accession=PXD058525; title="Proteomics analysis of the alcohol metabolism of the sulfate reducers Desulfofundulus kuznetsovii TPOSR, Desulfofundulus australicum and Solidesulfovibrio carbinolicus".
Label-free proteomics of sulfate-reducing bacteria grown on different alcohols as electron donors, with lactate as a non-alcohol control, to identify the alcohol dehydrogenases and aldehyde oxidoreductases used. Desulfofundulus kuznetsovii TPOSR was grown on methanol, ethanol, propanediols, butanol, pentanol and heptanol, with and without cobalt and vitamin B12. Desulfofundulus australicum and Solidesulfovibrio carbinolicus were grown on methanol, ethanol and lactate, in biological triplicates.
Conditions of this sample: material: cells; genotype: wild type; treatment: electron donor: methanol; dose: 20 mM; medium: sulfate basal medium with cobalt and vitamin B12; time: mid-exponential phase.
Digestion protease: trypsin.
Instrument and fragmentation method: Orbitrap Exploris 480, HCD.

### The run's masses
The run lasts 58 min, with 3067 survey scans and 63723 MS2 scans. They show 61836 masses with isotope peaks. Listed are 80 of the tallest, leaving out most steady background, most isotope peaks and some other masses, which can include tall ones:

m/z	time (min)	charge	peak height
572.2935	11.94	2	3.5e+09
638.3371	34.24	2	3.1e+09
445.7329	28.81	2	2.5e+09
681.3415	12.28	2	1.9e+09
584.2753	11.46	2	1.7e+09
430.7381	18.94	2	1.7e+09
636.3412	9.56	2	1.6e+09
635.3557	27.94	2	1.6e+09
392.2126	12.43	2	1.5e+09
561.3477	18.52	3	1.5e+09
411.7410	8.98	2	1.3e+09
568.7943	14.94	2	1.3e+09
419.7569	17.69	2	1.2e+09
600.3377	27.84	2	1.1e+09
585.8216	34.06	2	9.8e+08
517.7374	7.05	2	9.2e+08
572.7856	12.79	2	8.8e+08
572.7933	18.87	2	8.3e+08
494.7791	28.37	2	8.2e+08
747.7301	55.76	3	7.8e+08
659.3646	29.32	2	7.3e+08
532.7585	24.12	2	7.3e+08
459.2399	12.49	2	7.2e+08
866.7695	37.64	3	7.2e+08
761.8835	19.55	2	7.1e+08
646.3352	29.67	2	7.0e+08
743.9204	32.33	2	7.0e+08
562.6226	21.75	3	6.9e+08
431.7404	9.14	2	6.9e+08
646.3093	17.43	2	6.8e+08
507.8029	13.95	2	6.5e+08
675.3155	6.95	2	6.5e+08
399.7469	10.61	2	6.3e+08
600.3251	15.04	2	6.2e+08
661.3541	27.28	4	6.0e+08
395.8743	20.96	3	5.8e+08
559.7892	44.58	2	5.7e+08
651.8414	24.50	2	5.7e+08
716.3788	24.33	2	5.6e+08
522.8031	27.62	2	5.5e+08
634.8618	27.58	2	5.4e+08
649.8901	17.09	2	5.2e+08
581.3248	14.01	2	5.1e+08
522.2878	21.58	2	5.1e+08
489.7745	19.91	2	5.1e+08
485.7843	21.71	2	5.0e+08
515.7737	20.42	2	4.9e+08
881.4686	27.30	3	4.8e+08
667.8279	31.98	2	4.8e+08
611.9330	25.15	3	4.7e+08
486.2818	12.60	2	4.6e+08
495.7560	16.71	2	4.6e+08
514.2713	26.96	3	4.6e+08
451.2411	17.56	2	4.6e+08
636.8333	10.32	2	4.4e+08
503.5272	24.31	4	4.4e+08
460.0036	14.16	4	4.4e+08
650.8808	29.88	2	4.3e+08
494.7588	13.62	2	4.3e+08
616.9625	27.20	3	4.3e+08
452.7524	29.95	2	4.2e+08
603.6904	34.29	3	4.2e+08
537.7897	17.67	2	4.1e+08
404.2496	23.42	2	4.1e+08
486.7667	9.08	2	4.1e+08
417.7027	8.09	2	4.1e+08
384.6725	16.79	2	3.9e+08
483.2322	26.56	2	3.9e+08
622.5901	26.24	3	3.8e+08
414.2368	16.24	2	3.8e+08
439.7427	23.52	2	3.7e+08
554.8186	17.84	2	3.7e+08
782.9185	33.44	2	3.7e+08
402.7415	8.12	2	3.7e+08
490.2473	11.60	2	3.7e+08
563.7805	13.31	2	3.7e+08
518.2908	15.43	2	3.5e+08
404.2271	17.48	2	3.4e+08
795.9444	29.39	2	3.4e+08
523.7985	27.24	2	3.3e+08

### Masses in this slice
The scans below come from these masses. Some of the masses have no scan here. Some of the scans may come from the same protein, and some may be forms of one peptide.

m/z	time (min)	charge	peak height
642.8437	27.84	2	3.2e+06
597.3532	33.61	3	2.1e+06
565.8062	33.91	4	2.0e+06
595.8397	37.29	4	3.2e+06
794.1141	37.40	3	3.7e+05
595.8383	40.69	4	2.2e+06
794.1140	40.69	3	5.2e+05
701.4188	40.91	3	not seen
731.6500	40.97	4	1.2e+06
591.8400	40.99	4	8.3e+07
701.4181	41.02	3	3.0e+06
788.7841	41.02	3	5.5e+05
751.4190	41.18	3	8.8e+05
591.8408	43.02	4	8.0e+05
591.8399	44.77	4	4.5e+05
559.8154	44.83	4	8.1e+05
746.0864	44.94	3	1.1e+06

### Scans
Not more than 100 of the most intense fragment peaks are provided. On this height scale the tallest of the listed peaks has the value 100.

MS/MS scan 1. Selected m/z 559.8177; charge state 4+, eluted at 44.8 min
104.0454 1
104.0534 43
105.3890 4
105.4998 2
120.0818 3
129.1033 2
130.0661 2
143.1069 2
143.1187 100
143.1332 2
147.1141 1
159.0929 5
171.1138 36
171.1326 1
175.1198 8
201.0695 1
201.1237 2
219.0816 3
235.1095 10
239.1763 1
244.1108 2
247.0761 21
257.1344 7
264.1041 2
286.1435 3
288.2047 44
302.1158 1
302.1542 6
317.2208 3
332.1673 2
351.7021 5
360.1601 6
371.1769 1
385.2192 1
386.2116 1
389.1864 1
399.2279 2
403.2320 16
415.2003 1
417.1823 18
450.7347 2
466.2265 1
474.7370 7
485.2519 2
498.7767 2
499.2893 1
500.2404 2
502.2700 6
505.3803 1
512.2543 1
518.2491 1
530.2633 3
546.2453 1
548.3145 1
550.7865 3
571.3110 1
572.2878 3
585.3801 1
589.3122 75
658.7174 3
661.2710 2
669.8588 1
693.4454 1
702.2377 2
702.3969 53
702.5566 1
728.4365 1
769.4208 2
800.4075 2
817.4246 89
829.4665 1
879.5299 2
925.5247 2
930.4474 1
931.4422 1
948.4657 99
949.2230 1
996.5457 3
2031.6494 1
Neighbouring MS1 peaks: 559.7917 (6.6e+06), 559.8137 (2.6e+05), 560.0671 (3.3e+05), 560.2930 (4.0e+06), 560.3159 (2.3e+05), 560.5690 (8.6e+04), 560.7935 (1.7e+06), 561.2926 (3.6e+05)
Best candidate: DFGVRPLIGWVAGVHLSDLGK
Reliability: 90%
Source protein: Uncharacterized protein (C3Y92_01315, A0A4P6HLI5, Solidesulfovibrio carbinolicus)
Peak assignments:
147.1141 y1+
317.2208 y3+
769.4208 y7+
385.2192 y7++
925.5247 y9+
996.5457 y10+
498.7767 y10++
548.3145 y11++
669.8588 y13++
658.7174 y19+++
571.3110 b10++
129.1033 y1-H2O+
302.1158 b3-H2O+
235.1095 a2+
120.0818 immonium F
159.0929 immonium W
Looks chimeric with: GIMDIWDLR/2 at m/z 559.79, with b2+ 171.1138, y1+ 175.1198, y2+ 288.2047, b3+ 302.1542, y3+ 403.2320, b4+ 417.1823, b5+ 530.2633, y4+ 589.3122, y5+ 702.3969, y6+ 817.4246, y7+ 948.4657

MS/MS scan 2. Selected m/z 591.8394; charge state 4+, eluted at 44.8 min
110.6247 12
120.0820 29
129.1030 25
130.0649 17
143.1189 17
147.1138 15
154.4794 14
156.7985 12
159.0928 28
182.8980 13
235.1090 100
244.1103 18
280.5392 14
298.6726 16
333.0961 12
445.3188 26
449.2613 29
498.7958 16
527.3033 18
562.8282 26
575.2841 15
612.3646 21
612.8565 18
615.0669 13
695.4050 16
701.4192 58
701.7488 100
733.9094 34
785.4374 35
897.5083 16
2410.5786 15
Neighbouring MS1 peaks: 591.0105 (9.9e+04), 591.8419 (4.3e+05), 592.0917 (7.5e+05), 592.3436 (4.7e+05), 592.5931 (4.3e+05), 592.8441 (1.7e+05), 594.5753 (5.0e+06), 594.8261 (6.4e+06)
Against scan 1, the neutral mass is about 128.09 Da heavier. Shared peaks include that scan's y1+. Moved by the same mass, divided by the ion's charge: scan 1's y3+ to 445.3188 (y4+ here), y7+ to 897.5083 (y8+ here), y7++ to 449.2613 (y8++ here), y10++ to 562.8282 (y11++ here), y11++ to 612.3646 (y12++ here).
Best candidate: DFGVRPLIGWVAGVHLSDLGKK
Reliability: 99%
Source protein: Uncharacterized protein (C3Y92_01315, A0A4P6HLI5, Solidesulfovibrio carbinolicus)
Peak assignments:
147.1138 y1+
445.3188 y4+
897.5083 y8+
449.2613 y8++
498.7958 y9++
527.3033 y10++
562.8282 y11++
612.3646 y12++
733.9094 y14++
701.4192 y20+++
575.2841 b5+
785.4374 b7+
129.1030 y1-H2O+
235.1090 a2+
244.1103 int. GW
120.0820 immonium F
159.0928 immonium W
701.7488 y20+++ M+1

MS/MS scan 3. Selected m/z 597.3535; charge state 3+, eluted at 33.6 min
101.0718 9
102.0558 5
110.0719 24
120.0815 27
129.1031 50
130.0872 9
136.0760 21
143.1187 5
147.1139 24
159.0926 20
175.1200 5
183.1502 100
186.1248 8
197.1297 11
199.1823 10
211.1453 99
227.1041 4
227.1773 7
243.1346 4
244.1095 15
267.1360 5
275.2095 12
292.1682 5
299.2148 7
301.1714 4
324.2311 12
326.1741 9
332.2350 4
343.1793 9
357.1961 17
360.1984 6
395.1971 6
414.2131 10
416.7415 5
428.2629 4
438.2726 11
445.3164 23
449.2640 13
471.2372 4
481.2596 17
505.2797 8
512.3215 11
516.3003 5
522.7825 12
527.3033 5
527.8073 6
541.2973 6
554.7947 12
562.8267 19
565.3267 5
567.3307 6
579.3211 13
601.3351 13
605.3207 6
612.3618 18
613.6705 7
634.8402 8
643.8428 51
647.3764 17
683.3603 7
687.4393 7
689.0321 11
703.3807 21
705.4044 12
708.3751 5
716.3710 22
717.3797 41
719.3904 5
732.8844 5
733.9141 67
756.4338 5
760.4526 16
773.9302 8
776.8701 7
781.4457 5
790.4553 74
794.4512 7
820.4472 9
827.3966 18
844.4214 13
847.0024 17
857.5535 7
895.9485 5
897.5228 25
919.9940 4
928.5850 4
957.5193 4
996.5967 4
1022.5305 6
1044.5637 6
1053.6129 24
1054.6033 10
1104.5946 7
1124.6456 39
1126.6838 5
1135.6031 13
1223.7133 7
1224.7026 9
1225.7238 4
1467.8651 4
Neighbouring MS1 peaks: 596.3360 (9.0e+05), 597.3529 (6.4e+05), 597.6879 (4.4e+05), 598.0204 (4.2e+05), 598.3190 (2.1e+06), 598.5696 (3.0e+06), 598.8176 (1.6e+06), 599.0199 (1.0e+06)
Compared with scan 2, this peptide measures about 574.29 Da lighter. Recurring here: scan 2's y1+, y4+, y8+, y8++, y10++, y11++, y12++ and y14++. Moved by the same mass: scan 2's b7+ to 211.1453 (b2+ here).
Best candidate: PLIGWVAGVHLSDLGKK
Reliability: 99%
Source protein: Uncharacterized protein (C3Y92_01315, A0A4P6HLI5, Solidesulfovibrio carbinolicus)
Peak assignments:
147.1139 y1+
275.2095 y2+
332.2350 y3+
445.3164 y4+
647.3764 y6+
760.4526 y7+
897.5228 y8+
449.2640 y8++
996.5967 y9+
1053.6129 y10+
527.3033 y10++
1124.6456 y11+
562.8267 y11++
1223.7133 y12+
612.3618 y12++
705.4044 y13++
733.9141 y14++
790.4553 y15++
847.0024 y16++
211.1453 b2+
324.2311 b3+
567.3307 b5+
794.4512 b8+
129.1031 y1-H2O+
130.0872 y1-NH3+
781.4457 y15-H2O++
183.1502 a2+
186.1248 int. GK
199.1823 int. LI-CO
227.1773 int. LI
244.1095 int. GW
343.1793 int. GWV
357.1961 int. IGW
414.2131 int. GWVA
110.0719 immonium H
159.0926 immonium W
527.8073 y10++ M+1

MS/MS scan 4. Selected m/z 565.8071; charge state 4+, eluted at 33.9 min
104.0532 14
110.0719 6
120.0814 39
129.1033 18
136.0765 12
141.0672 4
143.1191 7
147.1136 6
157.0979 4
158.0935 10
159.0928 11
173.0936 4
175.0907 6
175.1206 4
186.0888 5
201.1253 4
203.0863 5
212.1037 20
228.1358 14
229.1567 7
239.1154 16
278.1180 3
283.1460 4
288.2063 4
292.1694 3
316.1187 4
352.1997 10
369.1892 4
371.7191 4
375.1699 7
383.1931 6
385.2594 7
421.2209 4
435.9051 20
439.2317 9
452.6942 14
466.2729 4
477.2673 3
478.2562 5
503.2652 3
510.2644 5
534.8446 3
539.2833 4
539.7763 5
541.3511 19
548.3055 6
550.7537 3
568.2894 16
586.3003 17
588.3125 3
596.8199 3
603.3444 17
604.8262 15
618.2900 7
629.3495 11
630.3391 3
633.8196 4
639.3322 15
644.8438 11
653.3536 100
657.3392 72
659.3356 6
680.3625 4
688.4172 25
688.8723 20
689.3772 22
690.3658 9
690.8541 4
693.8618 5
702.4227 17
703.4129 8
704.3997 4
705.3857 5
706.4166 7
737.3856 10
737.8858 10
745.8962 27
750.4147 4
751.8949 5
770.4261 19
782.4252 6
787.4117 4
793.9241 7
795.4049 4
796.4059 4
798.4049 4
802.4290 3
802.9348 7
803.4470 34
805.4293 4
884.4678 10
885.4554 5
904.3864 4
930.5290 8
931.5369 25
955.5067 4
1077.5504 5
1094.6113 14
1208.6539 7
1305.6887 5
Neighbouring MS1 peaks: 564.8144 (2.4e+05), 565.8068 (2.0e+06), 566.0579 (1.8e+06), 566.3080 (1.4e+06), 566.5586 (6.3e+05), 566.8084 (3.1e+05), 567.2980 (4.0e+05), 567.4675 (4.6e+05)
Best candidate: THLSFALNAPNYKDFGVRPL
Reliability: 99%
Source protein: Uncharacterized protein (C3Y92_01315, A0A4P6HLI5, Solidesulfovibrio carbinolicus)
Peak assignments:
229.1567 y2+
385.2594 y3+
541.3511 y5+
688.4172 y6+
803.4470 y7+
931.5369 y8+
466.2729 y8++
1094.6113 y9+
1208.6539 y10+
604.8262 y10++
1305.6887 y11+
653.3536 y11++
435.9051 y11+++
688.8723 y12++
745.8962 y13++
802.4290 y14++
239.1154 b2+
352.1997 b3+
439.2317 b4+
586.3003 b5+
657.3392 b6+
770.4261 b7+
884.4678 b8+
955.5067 b9+
478.2562 b9++
644.8438 y11-NH3++
680.3625 y12-NH3++
737.3856 y13-NH3++
793.9241 y14-NH3++
421.2209 b4-H2O+
568.2894 b5-H2O+
639.3322 b6-H2O+
129.1033 int. GV-CO
157.0979 int. GV
158.0935 int. NA-CO
186.0888 int. NA
201.1253 int. LS
212.1037 int. PN
228.1358 int. LN
292.1694 int. YK
375.1699 int. PNY
503.2652 int. PNYK
618.2900 int. PNYKD
110.0719 immonium H
120.0814 immonium F
136.0765 immonium Y
689.3772 y12++ M+1
737.8858 y13-NH3++ M+1

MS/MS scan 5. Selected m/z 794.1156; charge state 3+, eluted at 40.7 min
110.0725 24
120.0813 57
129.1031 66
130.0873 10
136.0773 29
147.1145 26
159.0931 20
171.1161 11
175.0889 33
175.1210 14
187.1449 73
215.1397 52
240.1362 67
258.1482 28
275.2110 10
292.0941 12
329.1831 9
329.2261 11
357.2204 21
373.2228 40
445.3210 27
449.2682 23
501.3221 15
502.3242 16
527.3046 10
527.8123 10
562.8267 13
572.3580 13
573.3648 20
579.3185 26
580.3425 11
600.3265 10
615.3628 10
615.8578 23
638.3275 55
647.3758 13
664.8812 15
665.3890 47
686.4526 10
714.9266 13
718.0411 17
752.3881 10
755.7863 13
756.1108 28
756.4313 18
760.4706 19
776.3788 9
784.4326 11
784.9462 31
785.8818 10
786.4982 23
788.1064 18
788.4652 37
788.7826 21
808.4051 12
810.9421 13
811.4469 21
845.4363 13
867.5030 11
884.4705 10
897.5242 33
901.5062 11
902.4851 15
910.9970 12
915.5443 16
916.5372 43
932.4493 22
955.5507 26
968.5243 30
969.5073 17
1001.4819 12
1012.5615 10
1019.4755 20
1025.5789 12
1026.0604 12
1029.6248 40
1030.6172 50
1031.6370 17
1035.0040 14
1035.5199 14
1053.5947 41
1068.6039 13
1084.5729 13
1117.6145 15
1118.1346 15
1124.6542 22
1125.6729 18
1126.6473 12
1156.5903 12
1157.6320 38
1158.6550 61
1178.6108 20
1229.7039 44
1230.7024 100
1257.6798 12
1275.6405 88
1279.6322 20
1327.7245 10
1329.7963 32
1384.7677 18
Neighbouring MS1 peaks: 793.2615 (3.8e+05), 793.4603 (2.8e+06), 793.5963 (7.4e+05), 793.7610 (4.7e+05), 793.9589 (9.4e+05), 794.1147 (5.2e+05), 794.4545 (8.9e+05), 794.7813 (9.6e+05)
Compared with scan 2, this peptide measures about 16.00 Da heavier. Shared peaks include scan 2's y1+, y4+, y8+, y8++, y10++ and y11++.
Best candidate: DFGVRPLIGW(ox)VAGVHLSDLGKK
Reliability: 75%
Next best: something else (25%)
Source protein: Uncharacterized protein (C3Y92_01315, A0A4P6HLI5, Solidesulfovibrio carbinolicus), if the peptide is right
Peak assignments:
147.1145 y1+
275.2110 y2+
445.3210 y4+
647.3758 y6+
760.4706 y7+
897.5242 y8+
449.2682 y8++
1053.5947 y10+
527.3046 y10++
1124.6542 y11+
562.8267 y11++
955.5507 b9+
1157.6320 b10+
579.3185 b10++
1327.7245 b12+
1384.7677 b13+
810.9421 b15++
867.5030 b16++
910.9970 b17++
968.5243 b18++
1117.6145 b21++
129.1031 y1-H2O+
130.0873 y1-NH3+
902.4851 b17-NH3++
788.1064 precursor-H2O+++
110.0725 immonium H
120.0813 immonium F
159.0931 immonium W
811.4469 b15++ M+1

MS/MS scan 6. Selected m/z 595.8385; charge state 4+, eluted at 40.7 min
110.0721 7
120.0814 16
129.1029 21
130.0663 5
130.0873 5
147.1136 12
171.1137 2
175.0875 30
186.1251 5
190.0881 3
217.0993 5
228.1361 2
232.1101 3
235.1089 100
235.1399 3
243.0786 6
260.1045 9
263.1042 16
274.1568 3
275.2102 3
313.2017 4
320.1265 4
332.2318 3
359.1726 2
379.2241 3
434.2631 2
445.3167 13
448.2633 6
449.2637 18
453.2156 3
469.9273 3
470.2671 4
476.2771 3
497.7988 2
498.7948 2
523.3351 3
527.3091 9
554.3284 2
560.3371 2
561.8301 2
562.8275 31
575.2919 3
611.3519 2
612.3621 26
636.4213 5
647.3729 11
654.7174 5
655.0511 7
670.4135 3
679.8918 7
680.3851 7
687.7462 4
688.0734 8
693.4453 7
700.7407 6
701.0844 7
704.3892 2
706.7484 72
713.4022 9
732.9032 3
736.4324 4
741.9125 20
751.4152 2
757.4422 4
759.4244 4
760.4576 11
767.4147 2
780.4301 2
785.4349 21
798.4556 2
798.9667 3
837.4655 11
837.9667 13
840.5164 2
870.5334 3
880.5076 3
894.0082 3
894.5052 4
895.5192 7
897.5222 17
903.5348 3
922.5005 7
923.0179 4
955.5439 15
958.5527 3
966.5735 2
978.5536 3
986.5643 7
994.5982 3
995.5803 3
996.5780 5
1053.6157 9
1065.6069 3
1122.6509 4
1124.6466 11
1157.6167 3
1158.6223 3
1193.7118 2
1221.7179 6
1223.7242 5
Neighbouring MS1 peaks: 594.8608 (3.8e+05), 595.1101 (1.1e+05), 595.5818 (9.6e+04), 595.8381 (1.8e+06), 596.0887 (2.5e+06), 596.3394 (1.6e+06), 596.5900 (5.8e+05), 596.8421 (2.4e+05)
Against scan 2, the neutral mass is about 16.00 Da heavier. Recurring here: that scan's y1+, y4+, y8+, y8++, y9++, y10++, y11++ and y12++. Moved by the same mass, divided by the ion's charge: scan 2's y14++ to 741.9125, y20+++ to 706.7484.
Best candidate: DFGVRPLIGW(ox)VAGVHLSDLGKK
Reliability: 90%
Source protein: Uncharacterized protein (C3Y92_01315, A0A4P6HLI5, Solidesulfovibrio carbinolicus)
Peak assignments:
147.1136 y1+
275.2102 y2+
332.2318 y3+
445.3167 y4+
560.3371 y5+
647.3729 y6+
760.4576 y7+
897.5222 y8+
449.2637 y8++
996.5780 y9+
498.7948 y9++
1053.6157 y10+
527.3091 y10++
1124.6466 y11+
562.8275 y11++
1223.7242 y12+
612.3621 y12++
713.4022 y13++
741.9125 y14++
798.4556 y15++
903.5348 y17++
654.7174 y18+++
687.7462 y19+++
706.7484 y20+++
263.1042 b2+
320.1265 b3+
575.2919 b5+
785.4349 b7+
955.5439 b9+
1157.6167 b10+
129.1029 y1-H2O+
130.0873 y1-NH3+
704.3892 y13-H2O++
732.9032 y14-H2O++
894.5052 y17-H2O++
767.4147 b7-H2O+
880.5076 b8-H2O+
235.1089 a2+
757.4422 a7+
171.1137 int. IG
186.1251 int. GK
228.1361 int. VAG
232.1101 int. GW(ox)-CO
260.1045 int. GW(ox)
313.2017 int. GVR
359.1726 int. GW(ox)V
110.0721 immonium H
120.0814 immonium F
655.0511 y18+++ M+1
1158.6223 b10+ M+1

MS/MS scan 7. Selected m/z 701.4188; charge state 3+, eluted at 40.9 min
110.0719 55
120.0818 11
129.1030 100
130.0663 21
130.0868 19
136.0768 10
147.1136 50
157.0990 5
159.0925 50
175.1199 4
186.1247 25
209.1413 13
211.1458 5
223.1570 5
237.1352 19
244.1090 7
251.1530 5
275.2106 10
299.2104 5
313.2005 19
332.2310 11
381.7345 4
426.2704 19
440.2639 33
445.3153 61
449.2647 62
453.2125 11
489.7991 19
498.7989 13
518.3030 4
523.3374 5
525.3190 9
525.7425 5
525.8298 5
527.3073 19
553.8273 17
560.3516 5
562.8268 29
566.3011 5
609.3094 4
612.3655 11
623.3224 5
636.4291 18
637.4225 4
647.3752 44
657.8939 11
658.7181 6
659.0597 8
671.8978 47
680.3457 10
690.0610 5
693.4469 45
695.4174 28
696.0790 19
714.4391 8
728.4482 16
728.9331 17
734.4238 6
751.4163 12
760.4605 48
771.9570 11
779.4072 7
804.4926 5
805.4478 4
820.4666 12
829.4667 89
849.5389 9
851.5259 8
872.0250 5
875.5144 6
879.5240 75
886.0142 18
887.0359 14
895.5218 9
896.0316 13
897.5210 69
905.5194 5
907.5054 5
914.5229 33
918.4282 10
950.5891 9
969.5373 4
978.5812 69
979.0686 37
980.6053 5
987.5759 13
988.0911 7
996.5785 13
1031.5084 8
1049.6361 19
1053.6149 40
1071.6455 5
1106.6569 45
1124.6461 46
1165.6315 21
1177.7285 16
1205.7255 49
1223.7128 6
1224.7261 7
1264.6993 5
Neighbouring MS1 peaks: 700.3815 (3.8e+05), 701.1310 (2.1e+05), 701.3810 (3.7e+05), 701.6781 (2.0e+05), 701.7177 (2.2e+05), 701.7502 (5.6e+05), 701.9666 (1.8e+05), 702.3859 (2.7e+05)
Compared with scan 2, the neutral mass is about 262.09 Da lighter. Shared peaks include that scan's y1+, y4+, y8+, y8++, y9++, y10++, y11++ and y12++. Moved by the same mass: that scan's b7+ to 523.3374 (b5+ here).
Best candidate: GVRPLIGWVAGVHLSDLGKK
Reliability: 99%
Source protein: Uncharacterized protein (C3Y92_01315, A0A4P6HLI5, Solidesulfovibrio carbinolicus)
Peak assignments:
147.1136 y1+
275.2106 y2+
332.2310 y3+
445.3153 y4+
223.1570 y4++
560.3516 y5+
647.3752 y6+
760.4605 y7+
897.5210 y8+
449.2647 y8++
996.5785 y9+
498.7989 y9++
1053.6149 y10+
527.3073 y10++
1124.6461 y11+
562.8268 y11++
1223.7128 y12+
612.3655 y12++
895.5218 y17++
157.0990 b2+
313.2005 b3+
523.3374 b5+
636.4291 b6+
693.4469 b7+
879.5240 b8+
440.2639 b8++
978.5812 b9+
489.7991 b9++
1049.6361 b10+
525.3190 b10++
1106.6569 b11+
553.8273 b11++
1205.7255 b12+
671.8978 b13++
728.4482 b14++
771.9570 b15++
829.4667 b16++
886.0142 b17++
914.5229 b18++
130.0868 y1-NH3+
518.3030 y10-H2O++
820.4666 b16-H2O++
905.5194 b18-H2O++
129.1030 a2+
851.5259 a8+
1177.7285 a12+
695.4174 precursor-H2O+++
186.1247 int. GK
209.1413 int. VH-CO
211.1458 int. PL
237.1352 int. VH
244.1090 int. GW
251.1530 int. HL
299.2104 int. LGK
453.2125 int. HLSD
110.0719 immonium H
159.0925 immonium W
896.0316 y17++ M+1
1224.7261 y12+ M+1

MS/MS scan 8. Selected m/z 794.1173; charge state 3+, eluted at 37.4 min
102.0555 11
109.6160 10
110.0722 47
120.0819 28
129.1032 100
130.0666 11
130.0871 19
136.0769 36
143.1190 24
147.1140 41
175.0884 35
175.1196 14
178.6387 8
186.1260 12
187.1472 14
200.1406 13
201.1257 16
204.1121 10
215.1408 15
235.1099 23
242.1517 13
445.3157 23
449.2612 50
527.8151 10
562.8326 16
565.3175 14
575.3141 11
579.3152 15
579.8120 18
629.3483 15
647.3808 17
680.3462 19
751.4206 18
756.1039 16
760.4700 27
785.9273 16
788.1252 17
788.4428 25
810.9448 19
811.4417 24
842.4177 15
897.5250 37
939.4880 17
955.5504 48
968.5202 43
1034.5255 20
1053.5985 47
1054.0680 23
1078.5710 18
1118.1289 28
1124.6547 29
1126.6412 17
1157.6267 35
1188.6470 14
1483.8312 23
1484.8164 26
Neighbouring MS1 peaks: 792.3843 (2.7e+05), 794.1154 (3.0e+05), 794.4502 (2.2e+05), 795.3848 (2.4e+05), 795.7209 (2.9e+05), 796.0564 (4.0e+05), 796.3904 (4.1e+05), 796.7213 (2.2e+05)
Best candidate: DFGVRPLIGW(ox)VAGVHLSDLGKK
Reliability: 40%
Next best: something else (60%)
Source protein: Uncharacterized protein (C3Y92_01315, A0A4P6HLI5, Solidesulfovibrio carbinolicus), if the peptide is right
Peak assignments:
147.1140 y1+
445.3157 y4+
647.3808 y6+
760.4700 y7+
897.5250 y8+
449.2612 y8++
1053.5985 y10+
1124.6547 y11+
562.8326 y11++
955.5504 b9+
1157.6267 b10+
579.3152 b10++
1483.8312 b14+
810.9448 b15++
968.5202 b18++
129.1032 y1-H2O+
130.0871 y1-NH3+
235.1099 a2+
788.1252 precursor-H2O+++
788.4428 precursor-NH3+++
186.1260 int. GK
201.1257 int. LS
110.0722 immonium H
120.0819 immonium F
579.8120 b10++ M+1
811.4417 b15++ M+1

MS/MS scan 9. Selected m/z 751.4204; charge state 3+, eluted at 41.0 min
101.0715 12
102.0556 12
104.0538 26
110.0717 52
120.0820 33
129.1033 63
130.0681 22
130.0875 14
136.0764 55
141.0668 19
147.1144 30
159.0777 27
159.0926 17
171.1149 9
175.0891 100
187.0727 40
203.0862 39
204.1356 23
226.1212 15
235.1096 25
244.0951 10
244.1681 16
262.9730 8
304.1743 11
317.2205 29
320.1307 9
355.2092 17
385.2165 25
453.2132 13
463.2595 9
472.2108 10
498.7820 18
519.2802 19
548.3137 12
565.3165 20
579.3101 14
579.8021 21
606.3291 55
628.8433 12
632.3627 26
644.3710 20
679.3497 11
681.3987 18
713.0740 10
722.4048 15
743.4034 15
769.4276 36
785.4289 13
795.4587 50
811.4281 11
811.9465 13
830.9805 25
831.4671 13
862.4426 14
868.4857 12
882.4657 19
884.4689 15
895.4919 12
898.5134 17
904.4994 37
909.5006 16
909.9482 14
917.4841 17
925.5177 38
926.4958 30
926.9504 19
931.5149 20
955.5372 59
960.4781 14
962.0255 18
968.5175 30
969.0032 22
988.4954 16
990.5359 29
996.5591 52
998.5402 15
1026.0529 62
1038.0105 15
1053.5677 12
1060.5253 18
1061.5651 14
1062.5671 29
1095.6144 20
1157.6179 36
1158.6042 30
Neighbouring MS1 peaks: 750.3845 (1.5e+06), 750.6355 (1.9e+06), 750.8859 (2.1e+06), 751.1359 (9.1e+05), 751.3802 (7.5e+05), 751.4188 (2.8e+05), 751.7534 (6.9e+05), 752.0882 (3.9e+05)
Relative to scan 1, this peptide measures about 16.00 Da heavier. The peaks in common include scan 1's y1+, y3+, y7+, y7++, y9+, y10+, y10++ and y11++. Moved by the same mass, divided by the ion's charge: that scan's b10++ to 579.3101.
Best candidate: DFGVRPLIGW(ox)VAGVHLSDLGK
Reliability: 90%
Source protein: Uncharacterized protein (C3Y92_01315, A0A4P6HLI5, Solidesulfovibrio carbinolicus)
Peak assignments:
147.1144 y1+
204.1356 y2+
317.2205 y3+
519.2802 y5+
632.3627 y6+
769.4276 y7+
385.2165 y7++
868.4857 y8+
925.5177 y9+
463.2595 y9++
996.5591 y10+
498.7820 y10++
1095.6144 y11+
548.3137 y11++
713.0740 y20+++
320.1307 b3+
785.4289 b7+
898.5134 b8+
955.5372 b9+
1157.6179 b10+
579.3101 b10++
628.8433 b11++
968.5175 b18++
1053.5677 b20++
129.1033 y1-H2O+
130.0875 y1-NH3+
235.1096 a2+
453.2132 int. HLSD
110.0717 immonium H
120.0820 immonium F
159.0926 immonium W

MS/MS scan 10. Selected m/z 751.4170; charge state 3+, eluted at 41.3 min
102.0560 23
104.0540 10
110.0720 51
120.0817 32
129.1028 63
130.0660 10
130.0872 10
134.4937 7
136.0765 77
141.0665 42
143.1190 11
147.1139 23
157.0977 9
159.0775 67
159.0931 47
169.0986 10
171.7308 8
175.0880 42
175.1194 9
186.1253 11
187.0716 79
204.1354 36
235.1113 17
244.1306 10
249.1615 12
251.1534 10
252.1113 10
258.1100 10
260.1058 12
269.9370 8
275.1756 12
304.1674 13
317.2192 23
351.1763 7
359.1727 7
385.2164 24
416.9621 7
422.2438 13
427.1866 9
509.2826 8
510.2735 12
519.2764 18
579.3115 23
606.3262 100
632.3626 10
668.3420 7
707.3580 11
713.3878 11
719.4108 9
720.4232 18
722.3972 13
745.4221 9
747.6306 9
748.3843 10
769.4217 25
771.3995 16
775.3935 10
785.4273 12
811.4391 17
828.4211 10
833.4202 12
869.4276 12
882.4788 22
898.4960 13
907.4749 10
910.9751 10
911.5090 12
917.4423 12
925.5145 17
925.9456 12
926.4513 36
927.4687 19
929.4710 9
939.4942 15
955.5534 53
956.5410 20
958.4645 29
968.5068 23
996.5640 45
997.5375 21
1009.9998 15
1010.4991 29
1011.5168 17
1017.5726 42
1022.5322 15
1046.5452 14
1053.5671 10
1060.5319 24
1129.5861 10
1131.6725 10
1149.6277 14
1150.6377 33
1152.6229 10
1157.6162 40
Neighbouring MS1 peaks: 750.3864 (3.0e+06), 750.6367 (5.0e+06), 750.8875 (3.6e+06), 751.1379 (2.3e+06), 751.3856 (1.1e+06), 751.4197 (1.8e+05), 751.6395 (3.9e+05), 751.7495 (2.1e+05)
Same precursor as scan 9 and at about the same time. Shared peaks include scan 9's y2+, y3+, y5+, y6+, y7+, y7++, y9+ and y10+.
Best candidate: DFGVRPLIGW(ox)VAGVHLSDLGK
Reliability: 90%
Source protein: Uncharacterized protein (C3Y92_01315, A0A4P6HLI5, Solidesulfovibrio carbinolicus)
Peak assignments:
147.1139 y1+
204.1354 y2+
317.2192 y3+
519.2764 y5+
632.3626 y6+
769.4217 y7+
385.2164 y7++
925.5145 y9+
996.5640 y10+
785.4273 b7+
955.5534 b9+
1157.6162 b10+
579.3115 b10++
968.5068 b18++
1053.5671 b20++
129.1028 y1-H2O+
130.0872 y1-NH3+
186.1253 y2-H2O+
235.1113 a2+
745.4221 precursor-H2O+++
304.1674 int. FGV
359.1727 int. GW(ox)V
110.0720 immonium H
120.0817 immonium F
159.0931 immonium W

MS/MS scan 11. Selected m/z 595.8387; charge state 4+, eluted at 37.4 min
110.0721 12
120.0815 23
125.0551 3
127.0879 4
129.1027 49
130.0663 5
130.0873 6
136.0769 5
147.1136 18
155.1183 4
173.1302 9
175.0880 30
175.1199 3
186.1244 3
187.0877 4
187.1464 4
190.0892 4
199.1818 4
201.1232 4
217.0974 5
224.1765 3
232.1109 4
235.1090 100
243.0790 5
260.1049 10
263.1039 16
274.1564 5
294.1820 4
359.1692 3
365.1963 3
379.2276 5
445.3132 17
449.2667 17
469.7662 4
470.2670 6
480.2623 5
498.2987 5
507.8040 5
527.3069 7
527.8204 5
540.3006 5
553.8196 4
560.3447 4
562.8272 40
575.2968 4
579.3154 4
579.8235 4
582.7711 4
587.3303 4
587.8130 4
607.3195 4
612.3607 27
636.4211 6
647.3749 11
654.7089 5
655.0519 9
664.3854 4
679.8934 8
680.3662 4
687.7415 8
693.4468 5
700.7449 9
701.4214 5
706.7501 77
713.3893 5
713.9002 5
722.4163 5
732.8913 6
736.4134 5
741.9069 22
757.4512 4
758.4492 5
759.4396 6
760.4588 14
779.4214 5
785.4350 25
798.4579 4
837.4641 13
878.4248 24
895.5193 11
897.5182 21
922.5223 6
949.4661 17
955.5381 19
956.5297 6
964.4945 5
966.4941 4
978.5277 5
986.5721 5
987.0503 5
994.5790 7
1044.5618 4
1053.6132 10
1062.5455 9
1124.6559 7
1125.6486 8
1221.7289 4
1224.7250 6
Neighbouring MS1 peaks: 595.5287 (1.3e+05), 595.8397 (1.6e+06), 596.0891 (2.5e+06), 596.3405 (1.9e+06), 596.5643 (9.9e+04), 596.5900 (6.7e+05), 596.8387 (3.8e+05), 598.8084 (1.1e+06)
Same precursor as scan 6, but 3 min earlier. The peaks in common include that scan's y11++, y12++, y13++, y14++, y15++, y18+++, y19+++ and y20+++.
Best candidate: DFGVRPLIGW(ox)VAGVHLSDLGKK
Reliability: 90%
Source protein: Uncharacterized protein (C3Y92_01315, A0A4P6HLI5, Solidesulfovibrio carbinolicus)
Peak assignments:
147.1136 y1+
445.3132 y4+
560.3447 y5+
647.3749 y6+
760.4588 y7+
897.5182 y8+
449.2667 y8++
1053.6132 y10+
527.3069 y10++
1124.6559 y11+
562.8272 y11++
612.3607 y12++
713.3893 y13++
741.9069 y14++
798.4579 y15++
654.7089 y18+++
687.7415 y19+++
706.7501 y20+++
263.1039 b2+
575.2968 b5+
785.4350 b7+
955.5381 b9+
579.3154 b10++
129.1027 y1-H2O+
130.0873 y1-NH3+
553.8196 y11-H2O++
732.8913 y14-H2O++
469.7662 b9-NH3++
1044.5618 b20-H2O++
235.1090 a2+
173.1302 int. LS-CO
186.1244 int. GK
201.1232 int. LS
232.1109 int. GW(ox)-CO
260.1049 int. GW(ox)
365.1963 int. AGVH
110.0721 immonium H
120.0815 immonium F

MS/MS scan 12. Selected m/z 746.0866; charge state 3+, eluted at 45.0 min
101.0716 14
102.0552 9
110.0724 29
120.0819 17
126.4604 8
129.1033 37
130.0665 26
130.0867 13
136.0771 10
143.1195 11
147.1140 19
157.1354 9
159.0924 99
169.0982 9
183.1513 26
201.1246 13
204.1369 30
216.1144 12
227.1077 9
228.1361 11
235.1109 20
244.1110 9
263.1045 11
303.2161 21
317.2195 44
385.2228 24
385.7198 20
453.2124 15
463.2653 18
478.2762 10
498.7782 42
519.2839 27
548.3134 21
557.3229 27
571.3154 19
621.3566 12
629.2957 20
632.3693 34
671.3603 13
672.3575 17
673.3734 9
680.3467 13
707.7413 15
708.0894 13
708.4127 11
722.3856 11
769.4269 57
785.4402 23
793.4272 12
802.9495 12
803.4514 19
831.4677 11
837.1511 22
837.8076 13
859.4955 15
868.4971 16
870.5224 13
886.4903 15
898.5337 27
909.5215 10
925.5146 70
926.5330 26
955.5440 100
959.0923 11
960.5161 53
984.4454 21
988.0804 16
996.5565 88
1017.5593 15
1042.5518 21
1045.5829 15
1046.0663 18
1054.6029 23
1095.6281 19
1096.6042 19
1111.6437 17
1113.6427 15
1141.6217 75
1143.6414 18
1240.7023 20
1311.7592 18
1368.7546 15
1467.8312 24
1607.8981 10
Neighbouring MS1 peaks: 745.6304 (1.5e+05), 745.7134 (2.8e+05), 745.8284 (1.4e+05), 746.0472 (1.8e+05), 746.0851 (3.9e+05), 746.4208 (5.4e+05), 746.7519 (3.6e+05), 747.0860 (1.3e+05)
Same neutral mass as scan 1, in a different charge state and at about the same time. Shared peaks include that scan's y1+, y3+, y7+, y7++, y9+, y10+, y10++ and y11++.
Best candidate: DFGVRPLIGWVAGVHLSDLGK
Reliability: 99%
Source protein: Uncharacterized protein (C3Y92_01315, A0A4P6HLI5, Solidesulfovibrio carbinolicus)
Peak assignments:
147.1140 y1+
204.1369 y2+
317.2195 y3+
519.2839 y5+
632.3693 y6+
769.4269 y7+
385.2228 y7++
868.4971 y8+
925.5146 y9+
463.2653 y9++
996.5565 y10+
498.7782 y10++
1095.6281 y11+
548.3134 y11++
831.4677 y16++
909.5215 y17++
707.7413 y20+++
263.1045 b2+
672.3575 b6+
785.4402 b7+
898.5337 b8+
955.5440 b9+
478.2762 b9++
1141.6217 b10+
571.3154 b10++
1240.7023 b11+
1311.7592 b12+
1368.7546 b13+
1467.8312 b14+
802.9495 b15++
859.4955 b16++
960.5161 b18++
1045.5829 b20++
129.1033 y1-H2O+
130.0867 y1-NH3+
235.1109 a2+
870.5224 a8+
201.1246 int. LS
216.1144 int. GW-CO
228.1361 int. VAG
244.1110 int. GW
453.2124 int. HLSD
110.0724 immonium H
120.0819 immonium F
159.0924 immonium W
803.4514 b15++ M+1

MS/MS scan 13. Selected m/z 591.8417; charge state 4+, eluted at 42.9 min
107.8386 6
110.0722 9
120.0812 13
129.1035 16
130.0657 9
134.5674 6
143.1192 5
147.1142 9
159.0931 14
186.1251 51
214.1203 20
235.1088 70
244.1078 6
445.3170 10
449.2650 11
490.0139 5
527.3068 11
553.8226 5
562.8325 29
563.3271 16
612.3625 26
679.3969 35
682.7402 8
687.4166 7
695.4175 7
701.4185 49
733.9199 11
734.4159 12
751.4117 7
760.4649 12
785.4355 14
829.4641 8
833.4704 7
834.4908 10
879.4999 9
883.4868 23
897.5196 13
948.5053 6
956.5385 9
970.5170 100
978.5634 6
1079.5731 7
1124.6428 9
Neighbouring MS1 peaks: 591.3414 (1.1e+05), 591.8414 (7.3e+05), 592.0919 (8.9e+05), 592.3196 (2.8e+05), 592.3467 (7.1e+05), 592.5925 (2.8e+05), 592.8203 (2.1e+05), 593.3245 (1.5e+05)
The same precursor as scan 2, but 2 min earlier. Recurring here: that scan's y4+, y8+, y8++, y10++, y11++, y12++, y14++ and y20+++.
Best candidate: DFGVRPLIGWVAGVHLSDLGKK
Reliability: 90%
Source protein: Uncharacterized protein (C3Y92_01315, A0A4P6HLI5, Solidesulfovibrio carbinolicus)
Peak assignments:
147.1142 y1+
445.3170 y4+
760.4649 y7+
897.5196 y8+
449.2650 y8++
527.3068 y10++
1124.6428 y11+
562.8325 y11++
612.3625 y12++
733.9199 y14++
701.4185 y20+++
785.4355 b7+
734.4159 b14++
129.1035 y1-H2O+
879.4999 y8-H2O+
553.8226 y11-H2O++
235.1088 a2+
186.1251 int. GK
244.1078 int. GW
110.0722 immonium H
120.0812 immonium F
159.0931 immonium W

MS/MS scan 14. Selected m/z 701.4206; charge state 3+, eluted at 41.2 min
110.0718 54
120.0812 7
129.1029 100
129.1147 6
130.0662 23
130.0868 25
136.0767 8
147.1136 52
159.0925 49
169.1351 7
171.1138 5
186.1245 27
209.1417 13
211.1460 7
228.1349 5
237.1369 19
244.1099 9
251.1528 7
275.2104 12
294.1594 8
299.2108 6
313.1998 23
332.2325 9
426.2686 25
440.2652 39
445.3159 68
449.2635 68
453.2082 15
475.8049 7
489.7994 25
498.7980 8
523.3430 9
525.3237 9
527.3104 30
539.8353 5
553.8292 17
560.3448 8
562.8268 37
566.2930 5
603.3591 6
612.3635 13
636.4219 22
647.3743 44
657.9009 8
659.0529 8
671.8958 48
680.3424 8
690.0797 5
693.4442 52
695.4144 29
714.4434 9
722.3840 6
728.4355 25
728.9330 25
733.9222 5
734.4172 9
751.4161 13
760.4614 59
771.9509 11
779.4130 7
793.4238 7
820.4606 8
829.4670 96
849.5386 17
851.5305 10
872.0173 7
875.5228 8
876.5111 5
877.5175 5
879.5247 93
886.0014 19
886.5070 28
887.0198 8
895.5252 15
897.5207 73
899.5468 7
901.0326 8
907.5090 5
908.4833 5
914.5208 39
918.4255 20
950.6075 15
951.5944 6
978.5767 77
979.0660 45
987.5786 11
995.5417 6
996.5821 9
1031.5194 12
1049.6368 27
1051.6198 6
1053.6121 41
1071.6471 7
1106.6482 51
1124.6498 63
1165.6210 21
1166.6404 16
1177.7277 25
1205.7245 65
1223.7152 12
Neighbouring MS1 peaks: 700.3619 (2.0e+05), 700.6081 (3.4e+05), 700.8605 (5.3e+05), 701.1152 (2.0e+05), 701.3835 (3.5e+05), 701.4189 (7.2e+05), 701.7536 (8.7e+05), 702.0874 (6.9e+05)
The same precursor as scan 7 and at about the same time. Shared peaks include scan 7's y9++, y10+, y10++, y11+, y11++, y12+, y12++ and y17++.
Best candidate: GVRPLIGWVAGVHLSDLGKK
Reliability: 99%
Source protein: Uncharacterized protein (C3Y92_01315, A0A4P6HLI5, Solidesulfovibrio carbinolicus)
Peak assignments:
147.1136 y1+
275.2104 y2+
332.2325 y3+
445.3159 y4+
560.3448 y5+
647.3743 y6+
760.4614 y7+
897.5207 y8+
449.2635 y8++
996.5821 y9+
498.7980 y9++
1053.6121 y10+
527.3104 y10++
1124.6498 y11+
562.8268 y11++
1223.7152 y12+
612.3635 y12++
733.9222 y14++
895.5252 y17++
313.1998 b3+
523.3430 b5+
636.4219 b6+
693.4442 b7+
879.5247 b8+
440.2652 b8++
489.7994 b9++
1049.6368 b10+
525.3237 b10++
1106.6482 b11+
553.8292 b11++
1205.7245 b12+
603.3591 b12++
671.8958 b13++
728.4355 b14++
771.9509 b15++
829.4670 b16++
886.0014 b17++
914.5208 b18++
130.0868 y1-NH3+
887.0198 y17-NH3++
820.4606 b16-H2O++
129.1029 a2+
851.5305 a8+
1177.7277 a12+
695.4144 precursor-H2O+++
1051.6198 precursor++
171.1138 int. IG
186.1245 int. GK
209.1417 int. VH-CO
211.1460 int. PL
228.1349 int. VAG
237.1369 int. VH
244.1099 int. GW
251.1528 int. HL
294.1594 int. GVH
299.2108 int. LGK
453.2082 int. HLSD
110.0718 immonium H
129.1147 immonium R
159.0925 immonium W
728.9330 b14++ M+1
734.4172 y14++ M+1
886.5070 b17++ M+1

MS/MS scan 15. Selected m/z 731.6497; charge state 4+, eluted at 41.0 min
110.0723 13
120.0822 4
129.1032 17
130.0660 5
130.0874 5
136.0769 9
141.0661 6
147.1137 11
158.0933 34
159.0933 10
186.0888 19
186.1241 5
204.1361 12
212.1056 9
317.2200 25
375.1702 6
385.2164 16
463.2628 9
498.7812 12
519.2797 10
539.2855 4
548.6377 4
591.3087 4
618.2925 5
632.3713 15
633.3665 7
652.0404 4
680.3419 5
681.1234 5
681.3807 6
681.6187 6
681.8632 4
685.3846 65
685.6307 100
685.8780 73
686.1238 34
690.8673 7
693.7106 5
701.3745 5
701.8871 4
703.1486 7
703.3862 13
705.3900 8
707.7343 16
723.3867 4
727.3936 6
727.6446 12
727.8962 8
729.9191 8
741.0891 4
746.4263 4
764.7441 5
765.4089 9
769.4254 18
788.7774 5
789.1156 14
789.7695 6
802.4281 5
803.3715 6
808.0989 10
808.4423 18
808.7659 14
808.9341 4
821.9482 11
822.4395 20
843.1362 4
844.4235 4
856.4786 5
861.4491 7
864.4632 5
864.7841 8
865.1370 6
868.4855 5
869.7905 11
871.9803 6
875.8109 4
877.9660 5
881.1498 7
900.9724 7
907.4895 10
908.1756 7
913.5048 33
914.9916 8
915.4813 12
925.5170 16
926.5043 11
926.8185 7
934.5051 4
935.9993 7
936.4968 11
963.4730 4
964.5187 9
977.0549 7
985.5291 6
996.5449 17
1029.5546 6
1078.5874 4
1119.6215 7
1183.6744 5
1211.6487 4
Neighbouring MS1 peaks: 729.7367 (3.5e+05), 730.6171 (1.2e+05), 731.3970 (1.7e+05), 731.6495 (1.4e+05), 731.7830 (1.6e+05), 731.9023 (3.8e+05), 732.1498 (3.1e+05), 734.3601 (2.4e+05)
Relative to scan 1, the neutral mass is about 687.33 Da heavier. Shared peaks include scan 1's y1+, y3+, y7+, y7++, y9+, y10+ and y10++. Moved by the same mass, divided by the ion's charge: that scan's b10++ to 914.9916 (b16++ here).
Best candidate: NAPNYKDFGVRPLIGWVAGVHLSDLGK
Reliability: 99%
Source protein: Uncharacterized protein (C3Y92_01315, A0A4P6HLI5, Solidesulfovibrio carbinolicus)
Peak assignments:
147.1137 y1+
204.1361 y2+
317.2200 y3+
519.2797 y5+
632.3713 y6+
769.4254 y7+
385.2164 y7++
868.4855 y8+
925.5170 y9+
463.2628 y9++
996.5449 y10+
498.7812 y10++
707.7343 y20+++
788.7774 y22+++
843.1362 y23+++
881.1498 y24+++
913.5048 y25+++
186.0888 b2+
803.3715 b7+
680.3419 b12++
821.9482 b15++
914.9916 b16++
964.5187 b17++
764.7441 b21+++
802.4281 b22+++
869.7905 b24+++
907.4895 b25+++
926.5043 b26+++
129.1032 y1-H2O+
130.0874 y1-NH3+
186.1241 y2-H2O+
1078.5874 y11-NH3+
727.8962 b13-H2O++
158.0933 a2+
727.3936 precursor-NH3++++
375.1702 int. PNY
618.2925 int. PNYKD
110.0723 immonium H
120.0822 immonium F
136.0769 immonium Y
159.0933 immonium W
727.6446 precursor-NH3++++ M+1
789.1156 y22+++ M+1

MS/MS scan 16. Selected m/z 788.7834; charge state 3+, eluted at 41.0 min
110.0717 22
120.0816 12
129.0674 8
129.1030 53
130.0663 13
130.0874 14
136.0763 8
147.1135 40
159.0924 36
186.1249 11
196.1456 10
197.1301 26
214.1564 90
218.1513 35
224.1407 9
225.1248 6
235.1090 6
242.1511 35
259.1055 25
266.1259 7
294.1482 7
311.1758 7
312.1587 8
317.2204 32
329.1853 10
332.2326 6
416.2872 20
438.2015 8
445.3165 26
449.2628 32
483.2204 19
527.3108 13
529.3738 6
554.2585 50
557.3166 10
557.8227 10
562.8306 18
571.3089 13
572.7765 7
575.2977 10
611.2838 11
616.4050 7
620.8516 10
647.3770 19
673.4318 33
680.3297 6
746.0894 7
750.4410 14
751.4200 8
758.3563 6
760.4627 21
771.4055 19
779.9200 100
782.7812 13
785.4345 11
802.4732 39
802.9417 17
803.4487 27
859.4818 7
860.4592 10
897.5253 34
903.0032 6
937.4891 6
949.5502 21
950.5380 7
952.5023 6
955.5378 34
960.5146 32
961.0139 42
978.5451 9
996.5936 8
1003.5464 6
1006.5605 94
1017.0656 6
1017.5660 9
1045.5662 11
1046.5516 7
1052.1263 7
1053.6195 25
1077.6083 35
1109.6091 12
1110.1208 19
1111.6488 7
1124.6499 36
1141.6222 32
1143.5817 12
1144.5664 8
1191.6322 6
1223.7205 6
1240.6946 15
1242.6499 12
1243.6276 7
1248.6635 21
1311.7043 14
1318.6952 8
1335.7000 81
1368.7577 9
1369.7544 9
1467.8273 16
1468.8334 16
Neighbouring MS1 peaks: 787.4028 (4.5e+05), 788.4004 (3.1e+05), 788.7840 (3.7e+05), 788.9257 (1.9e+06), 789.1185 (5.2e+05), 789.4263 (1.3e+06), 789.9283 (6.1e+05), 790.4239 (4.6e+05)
The same neutral mass as scan 2, in a different charge state, but 4 min earlier. Shared peaks include scan 2's b5+, b7+, y1+, y4+, y8+, y8++, y10++ and y11++.
Best candidate: DFGVRPLIGWVAGVHLSDLGKK
Reliability: 99%
Source protein: Uncharacterized protein (C3Y92_01315, A0A4P6HLI5, Solidesulfovibrio carbinolicus)
Peak assignments:
147.1135 y1+
332.2326 y3+
445.3165 y4+
647.3770 y6+
760.4627 y7+
897.5253 y8+
449.2628 y8++
996.5936 y9+
1053.6195 y10+
527.3108 y10++
1124.6499 y11+
562.8306 y11++
1223.7205 y12+
750.4410 y21+++
575.2977 b5+
785.4345 b7+
955.5378 b9+
1141.6222 b10+
571.3089 b10++
1240.6946 b11+
620.8516 b11++
1368.7577 b13+
1467.8273 b14+
802.9417 b15++
859.4818 b16++
903.0032 b17++
960.5146 b18++
1017.0656 b19++
1045.5662 b20++
1109.6091 b21++
129.1030 y1-H2O+
130.0874 y1-NH3+
235.1090 a2+
782.7812 precursor-H2O+++
110.0717 immonium H
120.0816 immonium F
159.0924 immonium W
803.4487 b15++ M+1
961.0139 b18++ M+1
1017.5660 b19++ M+1
1369.7544 b13+ M+1
1468.8334 b14+ M+1
Looks chimeric with: QISGNAGFEGSIVVAK/2 at m/z 788.93, with y2+ 218.1513, b2+ 242.1511, y3+ 317.2204, b3+ 329.1853, y4+ 416.2872, y5+ 529.3738, y6+ 616.4050, y7+ 673.4318, y8+ 802.4732, y10+ 1006.5605, y11+ 1077.6083, y13+ 1248.6635, y14+ 1335.7000

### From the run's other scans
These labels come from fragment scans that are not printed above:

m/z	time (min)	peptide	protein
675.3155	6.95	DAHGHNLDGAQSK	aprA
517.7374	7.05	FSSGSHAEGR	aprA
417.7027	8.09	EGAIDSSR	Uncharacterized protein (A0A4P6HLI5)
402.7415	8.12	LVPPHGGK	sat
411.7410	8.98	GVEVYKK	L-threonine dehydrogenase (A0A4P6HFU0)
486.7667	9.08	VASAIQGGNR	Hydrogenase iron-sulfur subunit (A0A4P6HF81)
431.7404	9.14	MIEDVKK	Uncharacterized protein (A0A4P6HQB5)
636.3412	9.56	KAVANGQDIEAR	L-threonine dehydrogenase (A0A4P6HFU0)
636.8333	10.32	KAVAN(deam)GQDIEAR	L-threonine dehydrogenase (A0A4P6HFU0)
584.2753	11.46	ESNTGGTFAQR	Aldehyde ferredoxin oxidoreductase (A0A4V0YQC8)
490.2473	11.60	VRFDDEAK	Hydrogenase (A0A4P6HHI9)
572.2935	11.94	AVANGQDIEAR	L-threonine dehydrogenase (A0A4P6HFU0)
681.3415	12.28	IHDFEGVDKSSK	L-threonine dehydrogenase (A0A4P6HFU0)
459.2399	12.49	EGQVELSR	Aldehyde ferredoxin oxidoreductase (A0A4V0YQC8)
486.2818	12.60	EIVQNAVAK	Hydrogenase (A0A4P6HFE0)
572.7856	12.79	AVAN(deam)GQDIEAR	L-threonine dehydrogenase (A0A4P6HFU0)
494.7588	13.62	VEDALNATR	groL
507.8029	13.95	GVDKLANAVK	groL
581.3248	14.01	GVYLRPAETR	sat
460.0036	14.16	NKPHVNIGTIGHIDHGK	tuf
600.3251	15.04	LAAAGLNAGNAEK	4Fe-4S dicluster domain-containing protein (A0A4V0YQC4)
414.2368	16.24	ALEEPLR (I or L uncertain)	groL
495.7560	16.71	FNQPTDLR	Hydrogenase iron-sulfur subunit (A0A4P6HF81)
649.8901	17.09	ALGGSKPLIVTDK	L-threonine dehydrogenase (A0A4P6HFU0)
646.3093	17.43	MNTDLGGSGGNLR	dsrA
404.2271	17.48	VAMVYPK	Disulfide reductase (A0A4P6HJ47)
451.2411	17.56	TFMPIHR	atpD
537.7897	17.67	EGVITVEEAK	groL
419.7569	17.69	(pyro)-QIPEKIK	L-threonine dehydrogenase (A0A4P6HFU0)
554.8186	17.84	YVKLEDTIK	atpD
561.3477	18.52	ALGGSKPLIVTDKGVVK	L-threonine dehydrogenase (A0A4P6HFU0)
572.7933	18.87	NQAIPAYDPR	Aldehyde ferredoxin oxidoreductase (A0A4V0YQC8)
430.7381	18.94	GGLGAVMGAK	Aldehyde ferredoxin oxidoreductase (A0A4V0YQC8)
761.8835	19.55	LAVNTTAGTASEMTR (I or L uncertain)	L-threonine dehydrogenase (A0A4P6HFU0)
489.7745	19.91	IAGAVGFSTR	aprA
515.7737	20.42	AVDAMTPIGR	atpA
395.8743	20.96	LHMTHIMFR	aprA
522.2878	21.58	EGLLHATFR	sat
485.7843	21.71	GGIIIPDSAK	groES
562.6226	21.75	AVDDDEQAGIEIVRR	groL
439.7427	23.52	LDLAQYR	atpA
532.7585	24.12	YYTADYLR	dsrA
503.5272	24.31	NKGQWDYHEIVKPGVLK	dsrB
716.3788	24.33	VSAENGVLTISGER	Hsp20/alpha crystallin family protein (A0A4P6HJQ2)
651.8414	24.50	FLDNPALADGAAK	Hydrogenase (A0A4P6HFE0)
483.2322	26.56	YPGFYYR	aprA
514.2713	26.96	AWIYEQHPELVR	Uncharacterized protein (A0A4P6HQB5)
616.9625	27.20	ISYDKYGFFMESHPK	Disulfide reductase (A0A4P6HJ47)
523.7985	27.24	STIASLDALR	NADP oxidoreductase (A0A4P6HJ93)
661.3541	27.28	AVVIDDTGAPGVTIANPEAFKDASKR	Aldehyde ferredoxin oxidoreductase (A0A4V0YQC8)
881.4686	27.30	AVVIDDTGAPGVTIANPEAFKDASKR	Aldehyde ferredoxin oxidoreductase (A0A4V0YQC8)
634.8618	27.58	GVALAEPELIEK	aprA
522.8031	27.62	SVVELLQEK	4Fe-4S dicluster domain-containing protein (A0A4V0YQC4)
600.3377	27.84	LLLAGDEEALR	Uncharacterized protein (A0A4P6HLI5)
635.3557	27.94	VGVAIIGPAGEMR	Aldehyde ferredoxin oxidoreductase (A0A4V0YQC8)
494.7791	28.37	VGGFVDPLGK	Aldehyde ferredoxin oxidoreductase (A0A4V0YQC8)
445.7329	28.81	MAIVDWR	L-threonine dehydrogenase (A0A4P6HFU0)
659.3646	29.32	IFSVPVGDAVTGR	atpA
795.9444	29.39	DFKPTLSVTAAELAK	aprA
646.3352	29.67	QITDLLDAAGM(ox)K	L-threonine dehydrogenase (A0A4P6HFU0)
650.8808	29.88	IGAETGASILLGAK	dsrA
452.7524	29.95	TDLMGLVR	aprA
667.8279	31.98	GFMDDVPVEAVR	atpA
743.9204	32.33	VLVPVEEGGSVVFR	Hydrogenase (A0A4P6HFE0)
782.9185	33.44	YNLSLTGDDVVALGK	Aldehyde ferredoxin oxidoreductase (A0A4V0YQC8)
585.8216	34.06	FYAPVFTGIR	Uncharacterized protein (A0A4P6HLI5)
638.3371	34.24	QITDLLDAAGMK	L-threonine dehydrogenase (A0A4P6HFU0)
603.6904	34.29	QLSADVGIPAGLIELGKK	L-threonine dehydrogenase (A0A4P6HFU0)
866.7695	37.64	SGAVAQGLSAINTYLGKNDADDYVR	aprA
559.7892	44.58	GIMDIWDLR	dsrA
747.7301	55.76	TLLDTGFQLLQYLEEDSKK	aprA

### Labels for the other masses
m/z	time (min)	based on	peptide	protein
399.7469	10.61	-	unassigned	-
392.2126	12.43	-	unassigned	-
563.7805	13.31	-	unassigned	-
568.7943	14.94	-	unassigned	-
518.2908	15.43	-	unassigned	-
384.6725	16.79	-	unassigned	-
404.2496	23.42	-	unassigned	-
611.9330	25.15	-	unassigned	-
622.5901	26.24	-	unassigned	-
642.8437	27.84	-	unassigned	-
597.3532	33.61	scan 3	PLIGWVAGVHLSDLGKK	Uncharacterized protein (A0A4P6HLI5)
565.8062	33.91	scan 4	THLSFALNAPNYKDFGVRPL	Uncharacterized protein (A0A4P6HLI5)
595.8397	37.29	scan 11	DFGVRPLIGW(ox)VAGVHLSDLGKK	Uncharacterized protein (A0A4P6HLI5)
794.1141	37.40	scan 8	DFGVRPLIGW(ox)VAGVHLSDLGKK (only a guess)	Uncharacterized protein (A0A4P6HLI5), if the peptide is right
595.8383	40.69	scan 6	DFGVRPLIGW(ox)VAGVHLSDLGKK	Uncharacterized protein (A0A4P6HLI5)
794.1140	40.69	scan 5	DFGVRPLIGW(ox)VAGVHLSDLGKK (uncertain)	Uncharacterized protein (A0A4P6HLI5), if the peptide is right
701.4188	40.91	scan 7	GVRPLIGWVAGVHLSDLGKK	Uncharacterized protein (A0A4P6HLI5)
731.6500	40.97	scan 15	NAPNYKDFGVRPLIGWVAGVHLSDLGK	Uncharacterized protein (A0A4P6HLI5)
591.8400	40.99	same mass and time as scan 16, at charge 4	DFGVRPLIGWVAGVHLSDLGKK	Uncharacterized protein (A0A4P6HLI5)
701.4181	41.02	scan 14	GVRPLIGWVAGVHLSDLGKK	Uncharacterized protein (A0A4P6HLI5)
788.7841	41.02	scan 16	DFGVRPLIGWVAGVHLSDLGKK	Uncharacterized protein (A0A4P6HLI5)
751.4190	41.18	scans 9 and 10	DFGVRPLIGW(ox)VAGVHLSDLGK	Uncharacterized protein (A0A4P6HLI5)
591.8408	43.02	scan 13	DFGVRPLIGWVAGVHLSDLGKK	Uncharacterized protein (A0A4P6HLI5)
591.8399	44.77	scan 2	DFGVRPLIGWVAGVHLSDLGKK	Uncharacterized protein (A0A4P6HLI5)
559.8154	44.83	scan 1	DFGVRPLIGWVAGVHLSDLGK	Uncharacterized protein (A0A4P6HLI5)
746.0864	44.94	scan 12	DFGVRPLIGWVAGVHLSDLGK	Uncharacterized protein (A0A4P6HLI5)

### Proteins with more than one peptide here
- Scans 1, 2, 3, 4, 6, 7, 9, 10, 11, 12, 13, 14, 15 and 16: 6 peptides of Uncharacterized protein (C3Y92_01315, A0A4P6HLI5, Solidesulfovibrio carbinolicus). These scans cover residues 105-139 of its 333 residues. Scans 5 and 8 may belong here too.